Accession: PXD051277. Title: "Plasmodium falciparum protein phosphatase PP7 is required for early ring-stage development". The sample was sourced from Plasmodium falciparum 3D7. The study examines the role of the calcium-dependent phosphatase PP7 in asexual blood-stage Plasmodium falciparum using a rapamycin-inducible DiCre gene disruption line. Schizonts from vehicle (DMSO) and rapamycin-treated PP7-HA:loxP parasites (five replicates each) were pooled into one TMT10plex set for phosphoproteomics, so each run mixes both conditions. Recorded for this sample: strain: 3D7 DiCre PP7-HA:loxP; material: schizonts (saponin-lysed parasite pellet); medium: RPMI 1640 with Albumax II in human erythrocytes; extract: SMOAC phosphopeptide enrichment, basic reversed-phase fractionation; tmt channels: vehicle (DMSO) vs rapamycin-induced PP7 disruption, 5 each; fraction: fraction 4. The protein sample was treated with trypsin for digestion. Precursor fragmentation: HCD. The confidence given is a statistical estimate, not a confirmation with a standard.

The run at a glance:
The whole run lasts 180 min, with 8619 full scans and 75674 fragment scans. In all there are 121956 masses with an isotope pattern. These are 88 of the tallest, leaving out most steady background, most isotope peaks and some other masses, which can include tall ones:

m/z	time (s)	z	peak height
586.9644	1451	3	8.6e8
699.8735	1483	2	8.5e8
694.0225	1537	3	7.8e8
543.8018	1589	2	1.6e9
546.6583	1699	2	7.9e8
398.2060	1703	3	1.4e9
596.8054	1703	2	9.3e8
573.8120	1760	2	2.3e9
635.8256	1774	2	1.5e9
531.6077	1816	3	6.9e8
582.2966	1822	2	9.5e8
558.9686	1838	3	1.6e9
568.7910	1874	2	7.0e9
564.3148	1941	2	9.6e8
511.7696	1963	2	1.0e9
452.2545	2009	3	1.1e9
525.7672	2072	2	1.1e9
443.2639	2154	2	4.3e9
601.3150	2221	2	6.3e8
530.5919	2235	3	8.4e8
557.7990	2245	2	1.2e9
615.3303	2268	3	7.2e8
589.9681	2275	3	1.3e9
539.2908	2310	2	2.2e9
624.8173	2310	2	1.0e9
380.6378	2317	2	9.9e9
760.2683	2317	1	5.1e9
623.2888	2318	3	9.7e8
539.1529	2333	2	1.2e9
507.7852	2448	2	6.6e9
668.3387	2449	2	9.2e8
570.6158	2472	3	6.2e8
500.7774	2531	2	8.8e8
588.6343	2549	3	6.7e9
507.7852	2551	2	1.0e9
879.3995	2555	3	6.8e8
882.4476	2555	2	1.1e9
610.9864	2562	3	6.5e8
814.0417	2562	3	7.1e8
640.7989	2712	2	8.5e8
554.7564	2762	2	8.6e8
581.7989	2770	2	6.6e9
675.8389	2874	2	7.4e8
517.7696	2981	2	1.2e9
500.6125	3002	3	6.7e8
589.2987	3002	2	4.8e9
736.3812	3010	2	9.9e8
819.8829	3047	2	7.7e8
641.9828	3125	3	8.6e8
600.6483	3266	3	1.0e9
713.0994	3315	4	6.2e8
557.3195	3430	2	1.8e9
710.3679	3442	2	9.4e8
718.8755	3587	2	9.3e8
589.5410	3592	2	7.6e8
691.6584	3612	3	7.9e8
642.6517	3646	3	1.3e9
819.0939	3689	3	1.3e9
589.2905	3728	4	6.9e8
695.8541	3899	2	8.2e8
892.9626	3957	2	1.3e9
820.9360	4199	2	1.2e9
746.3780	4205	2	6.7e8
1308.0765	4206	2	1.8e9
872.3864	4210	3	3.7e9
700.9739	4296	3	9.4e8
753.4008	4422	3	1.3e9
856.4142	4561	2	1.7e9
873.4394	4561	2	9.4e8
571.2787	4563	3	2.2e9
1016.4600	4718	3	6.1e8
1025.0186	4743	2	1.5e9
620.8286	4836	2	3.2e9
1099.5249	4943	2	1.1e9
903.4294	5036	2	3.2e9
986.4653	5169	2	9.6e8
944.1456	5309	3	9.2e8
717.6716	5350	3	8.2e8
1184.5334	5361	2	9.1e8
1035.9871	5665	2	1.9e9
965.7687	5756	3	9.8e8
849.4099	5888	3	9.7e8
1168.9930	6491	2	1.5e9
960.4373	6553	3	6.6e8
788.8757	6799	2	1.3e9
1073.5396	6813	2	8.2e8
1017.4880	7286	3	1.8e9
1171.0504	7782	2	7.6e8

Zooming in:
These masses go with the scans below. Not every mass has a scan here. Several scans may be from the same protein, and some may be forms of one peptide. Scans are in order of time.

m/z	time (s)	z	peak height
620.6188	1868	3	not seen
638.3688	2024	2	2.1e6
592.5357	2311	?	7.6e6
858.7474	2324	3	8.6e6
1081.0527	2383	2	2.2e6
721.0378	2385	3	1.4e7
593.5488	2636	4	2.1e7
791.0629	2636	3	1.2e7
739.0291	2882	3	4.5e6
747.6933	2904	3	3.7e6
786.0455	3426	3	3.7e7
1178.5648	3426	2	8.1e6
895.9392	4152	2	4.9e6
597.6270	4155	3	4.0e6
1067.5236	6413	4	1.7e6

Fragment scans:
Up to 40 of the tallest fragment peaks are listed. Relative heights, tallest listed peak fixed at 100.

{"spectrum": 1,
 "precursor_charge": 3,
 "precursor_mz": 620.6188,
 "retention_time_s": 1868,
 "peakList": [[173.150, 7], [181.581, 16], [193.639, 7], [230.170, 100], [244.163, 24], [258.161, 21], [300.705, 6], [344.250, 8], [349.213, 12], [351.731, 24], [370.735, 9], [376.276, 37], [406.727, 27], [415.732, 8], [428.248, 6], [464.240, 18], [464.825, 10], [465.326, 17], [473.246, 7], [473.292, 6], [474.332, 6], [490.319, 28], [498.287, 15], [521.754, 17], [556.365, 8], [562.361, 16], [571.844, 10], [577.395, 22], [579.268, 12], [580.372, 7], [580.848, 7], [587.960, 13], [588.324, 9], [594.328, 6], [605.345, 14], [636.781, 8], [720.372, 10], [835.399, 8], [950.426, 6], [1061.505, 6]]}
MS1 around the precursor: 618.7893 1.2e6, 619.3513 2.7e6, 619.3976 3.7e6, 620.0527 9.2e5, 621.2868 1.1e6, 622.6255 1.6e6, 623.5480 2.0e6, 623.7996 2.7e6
Possible sequences:
1) (+229.16)-REIS(+79.97)DDDDDNK(+229.16) [99%]
Source protein: Uncharacterized protein (PF3D7_1419600, Q8ILQ4)
Annotated peaks:
| m/z | ion |
|---|---|
| 230.170 | cleaved tag |
| 376.276 | y1 |
| 490.319 | y2 |
| 406.727 | b5-H3PO4 2+ |
| 258.161 | b2 2+ |
| 464.240 | b6-H3PO4 2+ |
| 521.754 | b7-H3PO4 2+ |
| 498.287 | b2-NH3 |
| 605.345 | y3 |
| 587.960 | precursor-H3PO4 3+ |
| 349.213 | b4-H3PO4 2+ |
| 579.268 | b8-H3PO4 2+ |
| 720.372 | y4 |
| 588.324 | y3-NH3 |
| 636.781 | b9-H3PO4 2+ |
| 835.399 | y5 |
| 193.639 | b1 2+ |
| 473.292 | y2-NH3 |
| 950.426 | y6 |

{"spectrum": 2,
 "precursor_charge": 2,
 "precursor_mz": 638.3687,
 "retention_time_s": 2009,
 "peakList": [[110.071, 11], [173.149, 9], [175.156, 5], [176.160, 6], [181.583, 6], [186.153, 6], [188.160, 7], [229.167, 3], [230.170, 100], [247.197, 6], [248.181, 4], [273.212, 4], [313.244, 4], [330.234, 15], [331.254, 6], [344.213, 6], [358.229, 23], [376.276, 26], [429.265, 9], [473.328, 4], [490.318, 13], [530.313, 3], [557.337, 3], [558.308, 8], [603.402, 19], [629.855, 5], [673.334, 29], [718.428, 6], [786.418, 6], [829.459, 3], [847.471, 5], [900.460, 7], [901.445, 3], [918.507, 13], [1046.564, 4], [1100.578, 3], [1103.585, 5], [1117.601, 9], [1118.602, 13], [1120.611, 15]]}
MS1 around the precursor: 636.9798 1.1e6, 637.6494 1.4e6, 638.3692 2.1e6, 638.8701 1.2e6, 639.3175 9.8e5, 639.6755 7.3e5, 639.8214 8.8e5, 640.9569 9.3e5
Possible sequences:
1) (+229.16)-QAEDLNK(+229.16) [99%]
Source protein: Adenylate kinase 1 (AK1, Q8IJV6)
Annotated peaks:
| m/z | ion |
|---|---|
| 230.170 | cleaved tag |
| 673.334 | b4 |
| 376.276 | y1 |
| 358.229 | b1 |
| 603.402 | y3 |
| 330.234 | a1 |
| 490.318 | y2 |
| 918.507 | y6 |
| 429.265 | b2 |
| 558.308 | b3 |
| 900.460 | b6 |
| 718.428 | y4 |
| 786.418 | b5 |
| 629.855 | precursor-NH3 2+ |
| 847.471 | y5 |
| 530.313 | a3 |
| 829.459 | y5-H2O |

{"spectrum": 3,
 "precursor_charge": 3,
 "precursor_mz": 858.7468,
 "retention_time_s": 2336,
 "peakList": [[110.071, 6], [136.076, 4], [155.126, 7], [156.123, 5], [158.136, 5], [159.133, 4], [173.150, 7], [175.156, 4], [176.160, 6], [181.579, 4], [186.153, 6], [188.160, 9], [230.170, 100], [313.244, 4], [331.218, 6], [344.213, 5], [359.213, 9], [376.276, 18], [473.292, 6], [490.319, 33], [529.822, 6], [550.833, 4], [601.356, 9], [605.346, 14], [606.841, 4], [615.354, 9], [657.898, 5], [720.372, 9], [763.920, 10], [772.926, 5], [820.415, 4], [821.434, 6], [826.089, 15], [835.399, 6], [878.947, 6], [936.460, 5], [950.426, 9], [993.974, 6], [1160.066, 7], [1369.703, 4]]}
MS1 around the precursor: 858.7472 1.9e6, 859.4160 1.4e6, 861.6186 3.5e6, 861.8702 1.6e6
Relative to scan 1, this peptide measures about 714.38 Da heavier. Shared peaks include scan 1's y1, y2, y3, y4, y5 and y6. Shifted by that mass, divided by the ion's charge: that scan's b1 2+ to 550.833 (b5 2+ here), b2 2+ to 615.354 (b6 2+ here).
Possible sequences:
1) (+229.16)-ENNK(+229.16)REIS(+79.97)DDDDDNK(+229.16) [99%]
Source protein: Uncharacterized protein (PF3D7_1419600, Q8ILQ4)
Annotated peaks:
| m/z | ion |
|---|---|
| 230.170 | cleaved tag |
| 490.319 | y2 |
| 376.276 | y1 |
| 826.089 | precursor-H3PO4 3+ |
| 605.346 | y3 |
| 763.920 | b9-H3PO4 2+ |
| 720.372 | y4 |
| 950.426 | y6 |
| 615.354 | b6 2+ |
| 359.213 | b1 |
| 993.974 | b13-H3PO4 2+ |
| 835.399 | y5 |
| 331.218 | a1 |
| 878.947 | b11-H3PO4 2+ |
| 821.434 | b10-H3PO4 2+ |
| 473.292 | y2-NH3 |
| 936.460 | b12-H3PO4 2+ |
| 606.841 | b6-NH3 2+ |
| 550.833 | b5 2+ |

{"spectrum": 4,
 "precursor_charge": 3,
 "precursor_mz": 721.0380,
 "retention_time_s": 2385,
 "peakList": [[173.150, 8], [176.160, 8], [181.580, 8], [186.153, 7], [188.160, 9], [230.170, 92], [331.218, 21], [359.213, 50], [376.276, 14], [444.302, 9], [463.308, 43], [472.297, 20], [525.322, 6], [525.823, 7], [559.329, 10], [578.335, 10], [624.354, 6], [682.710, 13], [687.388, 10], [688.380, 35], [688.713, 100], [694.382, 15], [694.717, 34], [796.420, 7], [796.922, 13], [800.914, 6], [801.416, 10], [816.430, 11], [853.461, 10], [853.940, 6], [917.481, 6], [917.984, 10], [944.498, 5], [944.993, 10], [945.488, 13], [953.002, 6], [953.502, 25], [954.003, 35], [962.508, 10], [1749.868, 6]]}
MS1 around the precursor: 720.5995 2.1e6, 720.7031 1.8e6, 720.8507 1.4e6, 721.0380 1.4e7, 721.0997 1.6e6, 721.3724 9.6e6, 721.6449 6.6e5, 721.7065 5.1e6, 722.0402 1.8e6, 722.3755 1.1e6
Possible sequences:
1) (+229.16)-EISQEES(+79.97)NK(+229.16)DSK(+229.16) [99%]
Source protein: Uncharacterized protein (PF3D7_1419600, Q8ILQ4)
Annotated peaks:
| m/z | ion |
|---|---|
| 230.170 | cleaved tag |
| 359.213 | b1 |
| 463.308 | y2 |
| 688.380 | precursor-H3PO4 3+ |
| 331.218 | a1 |
| 472.297 | b2 |
| 376.276 | y1 |
| 796.922 | y10-H3PO4 2+ iso1 |
| 816.430 | b5 |
| 559.329 | b3 |
| 801.416 | b10-H3PO4 2+ iso1 |
| 687.388 | b4 |
| 578.335 | y3 |
| 444.302 | a2 |
| 525.823 | y5 2+ iso1 |
| 796.420 | y10-H3PO4 2+ |
| 800.914 | b10-H3PO4 2+ |
| 525.322 | y5 2+ |
| 624.354 | y7-H3PO4 2+ |

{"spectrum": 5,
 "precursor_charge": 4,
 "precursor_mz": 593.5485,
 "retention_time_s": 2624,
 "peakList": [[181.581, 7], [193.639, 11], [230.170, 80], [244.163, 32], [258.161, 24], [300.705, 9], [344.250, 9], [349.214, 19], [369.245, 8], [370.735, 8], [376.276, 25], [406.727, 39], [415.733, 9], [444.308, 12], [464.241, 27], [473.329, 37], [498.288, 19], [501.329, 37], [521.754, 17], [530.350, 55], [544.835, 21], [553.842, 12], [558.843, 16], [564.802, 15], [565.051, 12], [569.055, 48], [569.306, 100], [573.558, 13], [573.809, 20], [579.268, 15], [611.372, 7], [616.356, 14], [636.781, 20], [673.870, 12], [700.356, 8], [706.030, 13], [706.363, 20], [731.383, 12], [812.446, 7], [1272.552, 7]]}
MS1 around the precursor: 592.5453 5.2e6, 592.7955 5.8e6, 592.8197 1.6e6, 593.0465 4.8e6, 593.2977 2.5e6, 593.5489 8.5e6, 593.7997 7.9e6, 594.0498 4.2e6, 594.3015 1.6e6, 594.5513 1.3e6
Relative to scan 1, this peptide measures about 511.33 Da heavier. Recurring here: scan 1's b1 2+, b2 2+ and y1.
Possible sequences:
1) (+229.16)-REIS(+79.97)DDDDDNK(+229.16)GPK(+229.16) [99%]
Source protein: Uncharacterized protein (PF3D7_1419600, Q8ILQ4)
Annotated peaks:
| m/z | ion |
|---|---|
| 569.306 | precursor-H3PO4 4+ iso1 |
| 230.170 | cleaved tag |
| 530.350 | y3 |
| 569.055 | precursor-H3PO4 4+ |
| 406.727 | b5-H3PO4 2+ |
| 473.329 | y2 |
| 501.329 | y5 2+ |
| 464.241 | b6-H3PO4 2+ |
| 376.276 | y1 |
| 258.161 | b2 2+ |
| 636.781 | b9-H3PO4 2+ |
| 349.214 | b4-H3PO4 2+ |
| 498.288 | b2-NH3 |
| 521.754 | b7-H3PO4 2+ |
| 558.843 | y6 2+ |
| 579.268 | b8-H3PO4 2+ |
| 616.356 | y7 2+ |
| 673.870 | y8 2+ |
| 731.383 | y9 2+ |
| 444.308 | y4 2+ |
| 193.639 | b1 2+ |
| 1272.552 | b9-H3PO4 |
| 812.446 | b5-H3PO4 |
| 611.372 | b3-NH3 |

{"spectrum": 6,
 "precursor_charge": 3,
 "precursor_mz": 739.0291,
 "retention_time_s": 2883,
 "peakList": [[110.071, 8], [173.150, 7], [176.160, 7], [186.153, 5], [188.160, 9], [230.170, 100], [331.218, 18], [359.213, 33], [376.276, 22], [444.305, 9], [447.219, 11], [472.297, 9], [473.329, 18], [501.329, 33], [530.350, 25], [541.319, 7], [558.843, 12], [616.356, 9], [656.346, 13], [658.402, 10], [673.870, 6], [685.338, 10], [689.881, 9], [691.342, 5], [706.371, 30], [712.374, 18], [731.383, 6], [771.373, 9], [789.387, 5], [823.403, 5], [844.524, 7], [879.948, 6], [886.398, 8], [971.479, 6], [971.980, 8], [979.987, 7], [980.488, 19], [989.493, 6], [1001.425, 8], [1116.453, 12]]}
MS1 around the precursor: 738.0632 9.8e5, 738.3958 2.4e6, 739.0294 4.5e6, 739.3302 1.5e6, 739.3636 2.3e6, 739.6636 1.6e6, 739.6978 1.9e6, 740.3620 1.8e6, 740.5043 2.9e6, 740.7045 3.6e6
Against scan 5, this peptide measures about 156.10 Da lighter. The peaks in common include scan 5's y2, y3, y4 2+, y5 2+, y6 2+, y7 2+, y8 2+ and y9 2+.
Possible sequences:
1) (+229.16)-EIS(+79.97)DDDDDNK(+229.16)GPK(+229.16) [99%]
Source protein: Uncharacterized protein (PF3D7_1419600, Q8ILQ4)
Annotated peaks:
| m/z | ion |
|---|---|
| 230.170 | cleaved tag |
| 501.329 | y5 2+ |
| 359.213 | b1 |
| 706.371 | precursor-H3PO4 3+ |
| 530.350 | y3 |
| 376.276 | y1 |
| 331.218 | a1 |
| 473.329 | y2 |
| 656.346 | b4-H3PO4 |
| 558.843 | y6 2+ |
| 1116.453 | b8-H3PO4 |
| 616.356 | y7 2+ |
| 444.305 | y4 2+ |
| 472.297 | b2 |
| 771.373 | b5-H3PO4 |
| 1001.425 | b7-H3PO4 |
| 886.398 | b6-H3PO4 |
| 541.319 | b3-H3PO4 |
| 731.383 | y9 2+ |
| 673.870 | y8 2+ |
| 879.948 | y12-H3PO4 2+ |
| 823.403 | y11-H3PO4 2+ |

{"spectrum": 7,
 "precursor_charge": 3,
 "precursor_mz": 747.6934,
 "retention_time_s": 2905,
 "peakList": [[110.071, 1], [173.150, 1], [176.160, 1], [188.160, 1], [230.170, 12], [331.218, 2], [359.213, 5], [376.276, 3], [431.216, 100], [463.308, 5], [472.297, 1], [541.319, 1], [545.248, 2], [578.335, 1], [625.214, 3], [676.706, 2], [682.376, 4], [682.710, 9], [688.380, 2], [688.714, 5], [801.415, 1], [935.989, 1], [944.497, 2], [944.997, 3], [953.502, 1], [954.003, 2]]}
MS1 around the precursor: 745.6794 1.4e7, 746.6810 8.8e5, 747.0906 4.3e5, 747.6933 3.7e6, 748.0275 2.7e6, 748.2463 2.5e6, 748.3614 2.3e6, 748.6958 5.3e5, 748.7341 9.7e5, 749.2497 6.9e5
Compared with scan 4, the neutral mass is about 79.97 Da heavier. Shared peaks include that scan's b1, b2, y1, y2 and y3.
Possible sequences:
1) (+229.16)-EIS(+79.97)QEES(+79.97)NK(+229.16)DSK(+229.16) [90%]
Source protein: Uncharacterized protein (PF3D7_1419600, Q8ILQ4)
Annotated peaks:
| m/z | ion |
|---|---|
| 230.170 | cleaved tag |
| 359.213 | b1 |
| 463.308 | y2 |
| 376.276 | y1 |
| 331.218 | a1 |
| 472.297 | b2 |
| 541.319 | b3-H3PO4 |
| 578.335 | y3 |

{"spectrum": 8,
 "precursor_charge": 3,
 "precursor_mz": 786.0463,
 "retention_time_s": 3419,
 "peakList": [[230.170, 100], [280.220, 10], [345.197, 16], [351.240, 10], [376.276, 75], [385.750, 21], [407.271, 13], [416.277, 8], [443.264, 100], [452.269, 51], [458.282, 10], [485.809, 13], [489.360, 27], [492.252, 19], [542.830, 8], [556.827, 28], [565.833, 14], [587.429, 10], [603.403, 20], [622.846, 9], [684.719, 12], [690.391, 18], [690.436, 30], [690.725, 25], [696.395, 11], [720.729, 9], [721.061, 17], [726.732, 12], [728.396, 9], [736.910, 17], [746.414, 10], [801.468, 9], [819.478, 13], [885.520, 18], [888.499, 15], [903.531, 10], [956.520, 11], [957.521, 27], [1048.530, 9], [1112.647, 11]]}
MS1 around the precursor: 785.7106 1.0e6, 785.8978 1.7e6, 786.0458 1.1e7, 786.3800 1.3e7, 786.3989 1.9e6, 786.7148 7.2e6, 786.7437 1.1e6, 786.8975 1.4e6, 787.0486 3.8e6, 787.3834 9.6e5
Possible sequences:
1) (+229.16)-K(+229.16)NS(+79.97)DINC(+57.02)S(+79.97)ESNIK(+229.16) [99%]
Source protein: Uncharacterized protein (PF3D7_1419600, Q8ILQ4)
Annotated peaks:
| m/z | ion |
|---|---|
| 443.264 | b4-H3PO4 2+ |
| 230.170 | cleaved tag |
| 376.276 | y1 |
| 690.436 | y4 |
| 556.827 | b6-H3PO4 2+ |
| 489.360 | y2 |
| 385.750 | b3-H3PO4 2+ |
| 603.403 | y3 |
| 492.252 | b4 2+ |
| 885.520 | b4-H3PO4 |
| 888.499 | y6-H3PO4 |
| 819.478 | y5 |
| 1112.647 | b6-H3PO4 |
| 351.240 | b2 2+ |
| 587.429 | b1 |
| 801.468 | y5-H2O |
| 1048.530 | y7-H3PO4 |

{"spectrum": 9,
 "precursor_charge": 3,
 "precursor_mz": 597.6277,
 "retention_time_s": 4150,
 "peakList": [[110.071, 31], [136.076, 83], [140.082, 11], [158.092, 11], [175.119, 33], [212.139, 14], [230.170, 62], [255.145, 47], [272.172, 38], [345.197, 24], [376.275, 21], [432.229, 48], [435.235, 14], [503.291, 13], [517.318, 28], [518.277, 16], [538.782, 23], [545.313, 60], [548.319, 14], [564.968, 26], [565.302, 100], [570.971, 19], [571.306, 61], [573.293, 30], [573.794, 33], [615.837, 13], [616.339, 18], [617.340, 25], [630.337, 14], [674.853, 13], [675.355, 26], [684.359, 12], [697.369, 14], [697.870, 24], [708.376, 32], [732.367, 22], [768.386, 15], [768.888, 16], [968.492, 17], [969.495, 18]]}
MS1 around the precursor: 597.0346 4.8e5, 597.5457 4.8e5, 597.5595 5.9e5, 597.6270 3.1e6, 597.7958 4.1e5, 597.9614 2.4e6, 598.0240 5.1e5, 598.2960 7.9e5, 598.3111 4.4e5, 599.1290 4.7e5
Possible sequences:
1) (+229.16)-DSIYPRDS(+79.97)IYPR [99%]
Source protein: Translation initiation factor eIF2B subunit epsilon (PF3D7_1213900, A0A144A0U7)
Annotated peaks:
| m/z | ion |
|---|---|
| 136.076 | imm. Y |
| 230.170 | cleaved tag |
| 545.313 | b3 |
| 432.229 | b2 |
| 255.145 | y2-NH3 |
| 272.172 | y2 |
| 175.119 | y1 |
| 573.794 | b8-H3PO4 2+ iso1 |
| 708.376 | b4 |
| 573.293 | b8-H3PO4 2+ |
| 517.318 | a3 |
| 564.968 | precursor-H3PO4 3+ |
| 617.340 | y5-H3PO4 |
| 345.197 | b1 |
| 538.782 | b7 2+ |
| 732.367 | y6-H3PO4 |
| 548.319 | y4 |
| 435.235 | y3 |
| 674.853 | y11-H3PO4 2+ |
| 158.092 | y1-NH3 |

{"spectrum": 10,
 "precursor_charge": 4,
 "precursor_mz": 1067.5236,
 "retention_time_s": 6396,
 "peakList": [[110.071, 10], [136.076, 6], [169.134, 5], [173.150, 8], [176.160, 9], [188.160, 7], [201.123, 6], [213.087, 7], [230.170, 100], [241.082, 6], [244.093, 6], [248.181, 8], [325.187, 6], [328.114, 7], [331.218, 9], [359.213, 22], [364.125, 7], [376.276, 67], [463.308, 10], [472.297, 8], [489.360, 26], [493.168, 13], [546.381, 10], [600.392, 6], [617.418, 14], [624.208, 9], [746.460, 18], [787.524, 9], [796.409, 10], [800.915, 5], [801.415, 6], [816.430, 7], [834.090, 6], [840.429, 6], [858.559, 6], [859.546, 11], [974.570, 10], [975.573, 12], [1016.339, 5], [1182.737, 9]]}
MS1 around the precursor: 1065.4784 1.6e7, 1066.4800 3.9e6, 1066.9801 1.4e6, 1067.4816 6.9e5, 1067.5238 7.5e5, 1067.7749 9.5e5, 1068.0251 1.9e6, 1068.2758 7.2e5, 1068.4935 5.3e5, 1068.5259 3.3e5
Relative to scan 7, the neutral mass is about 2026.01 Da heavier. Recurring here: scan 7's b1, b2 and y1.
Possible sequences:
1) (+229.16)-EISQEES(+79.97)NK(+229.16)DS(+79.97)K(+229.16)ENDNINEEIDIEQLK(+229.16) [80%]
2) (+229.16)-EIS(+79.97)QEESNK(+229.16)DS(+79.97)K(+229.16)ENDNINEEIDIEQLK(+229.16) [10%]
The site of the modification is ambiguous.
Source protein: Uncharacterized protein (PF3D7_1419600, Q8ILQ4)
Annotated peaks (first sequence):
| m/z | ion |
|---|---|
| 230.170 | cleaved tag |
| 376.276 | y1 |
| 489.360 | y2 |
| 359.213 | b1 |
| 746.460 | y4 |
| 617.418 | y3 |
| 975.573 | y6 iso1 |
| 859.546 | y5 |
| 974.570 | y6 |
| 331.218 | a1 |
| 472.297 | b2 |
| 816.430 | b5 |
| 801.415 | b10-H3PO4 2+ iso1 |
| 600.392 | y3-NH3 |
| 800.915 | b10-H3PO4 2+ |

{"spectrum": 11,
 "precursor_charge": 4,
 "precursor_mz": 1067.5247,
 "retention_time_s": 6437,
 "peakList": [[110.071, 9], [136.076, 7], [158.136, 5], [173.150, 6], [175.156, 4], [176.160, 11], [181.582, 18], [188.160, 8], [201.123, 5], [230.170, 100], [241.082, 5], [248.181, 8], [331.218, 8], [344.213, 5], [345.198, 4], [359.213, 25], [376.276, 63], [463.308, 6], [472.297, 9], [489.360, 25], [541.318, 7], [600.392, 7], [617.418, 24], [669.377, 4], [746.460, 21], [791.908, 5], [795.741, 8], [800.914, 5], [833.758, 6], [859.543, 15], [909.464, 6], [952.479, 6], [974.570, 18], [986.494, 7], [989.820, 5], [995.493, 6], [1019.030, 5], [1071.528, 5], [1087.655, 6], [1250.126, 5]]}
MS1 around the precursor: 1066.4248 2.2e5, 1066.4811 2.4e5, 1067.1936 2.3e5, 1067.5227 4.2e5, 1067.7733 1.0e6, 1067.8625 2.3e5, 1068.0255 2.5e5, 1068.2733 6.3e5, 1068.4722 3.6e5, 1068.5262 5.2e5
Compared with scan 7, the neutral mass is about 2026.01 Da heavier. The peaks in common include scan 7's b1, b2 and y1.
Possible sequences:
1) (+229.16)-EIS(+79.97)QEESNK(+229.16)DS(+79.97)K(+229.16)ENDNINEEIDIEQLK(+229.16) [65%]
2) (+229.16)-EIS(+79.97)QEES(+79.97)NK(+229.16)DSK(+229.16)ENDNINEEIDIEQLK(+229.16) [10%]
3) (+229.16)-EISQEES(+79.97)NK(+229.16)DS(+79.97)K(+229.16)ENDNINEEIDIEQLK(+229.16) [10%]
The site of the modification is ambiguous.
Source protein: Uncharacterized protein (PF3D7_1419600, Q8ILQ4)
Annotated peaks (first sequence):
| m/z | ion |
|---|---|
| 230.170 | cleaved tag |
| 376.276 | y1 |
| 359.213 | b1 |
| 489.360 | y2 |
| 617.418 | y3 |
| 746.460 | y4 |
| 974.570 | y6 |
| 859.543 | y5 |
| 472.297 | b2 |
| 331.218 | a1 |
| 541.318 | b3-H3PO4 |
| 600.392 | y3-NH3 |
| 1087.655 | y7 |
| 800.914 | b10-H3PO4 2+ |
| 669.377 | b4-H3PO4 |

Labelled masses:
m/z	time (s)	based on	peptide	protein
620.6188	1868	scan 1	(+229.16)-REIS(+79.97)DDDDDNK(+229.16)	Uncharacterized protein (Q8ILQ4)
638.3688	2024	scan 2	(+229.16)-QAEDLNK(+229.16)	AK1
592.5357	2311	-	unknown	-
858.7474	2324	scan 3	(+229.16)-ENNK(+229.16)REIS(+79.97)DDDDDNK(+229.16)	Uncharacterized protein (Q8ILQ4)
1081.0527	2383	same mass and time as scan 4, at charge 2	(+229.16)-EISQEES(+79.97)NK(+229.16)DSK(+229.16)	Uncharacterized protein (Q8ILQ4)
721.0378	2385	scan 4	(+229.16)-EISQEES(+79.97)NK(+229.16)DSK(+229.16)	Uncharacterized protein (Q8ILQ4)
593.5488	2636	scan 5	(+229.16)-REIS(+79.97)DDDDDNK(+229.16)GPK(+229.16)	Uncharacterized protein (Q8ILQ4)
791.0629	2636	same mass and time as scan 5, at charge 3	(+229.16)-REIS(+79.97)DDDDDNK(+229.16)GPK(+229.16)	Uncharacterized protein (Q8ILQ4)
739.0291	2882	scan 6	(+229.16)-EIS(+79.97)DDDDDNK(+229.16)GPK(+229.16)	Uncharacterized protein (Q8ILQ4)
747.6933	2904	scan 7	(+229.16)-EIS(+79.97)QEES(+79.97)NK(+229.16)DSK(+229.16)	Uncharacterized protein (Q8ILQ4)
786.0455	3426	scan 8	(+229.16)-K(+229.16)NS(+79.97)DINC(+57.02)S(+79.97)ESNIK(+229.16)	Uncharacterized protein (Q8ILQ4)
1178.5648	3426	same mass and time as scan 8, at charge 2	(+229.16)-K(+229.16)NS(+79.97)DINC(+57.02)S(+79.97)ESNIK(+229.16)	Uncharacterized protein (Q8ILQ4)
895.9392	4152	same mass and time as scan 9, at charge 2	(+229.16)-DSIYPRDS(+79.97)IYPR	Translation initiation factor eIF2B subunit epsilon (A0A144A0U7)
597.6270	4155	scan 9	(+229.16)-DSIYPRDS(+79.97)IYPR	Translation initiation factor eIF2B subunit epsilon (A0A144A0U7)
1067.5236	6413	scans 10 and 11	(+229.16)-EISQEES(+79.97)NK(+229.16)DS(+79.97)K(+229.16)ENDNINEEIDIEQLK(+229.16) (site uncertain)	Uncharacterized protein (Q8ILQ4)

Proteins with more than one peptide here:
- Scans 1, 3, 4, 5, 6, 7, 8, 10 and 11: 7 peptides of Uncharacterized protein (PF3D7_1419600, Q8ILQ4). These scans cover residues 6-32, 398-415 and 423-435 of its 459 residues.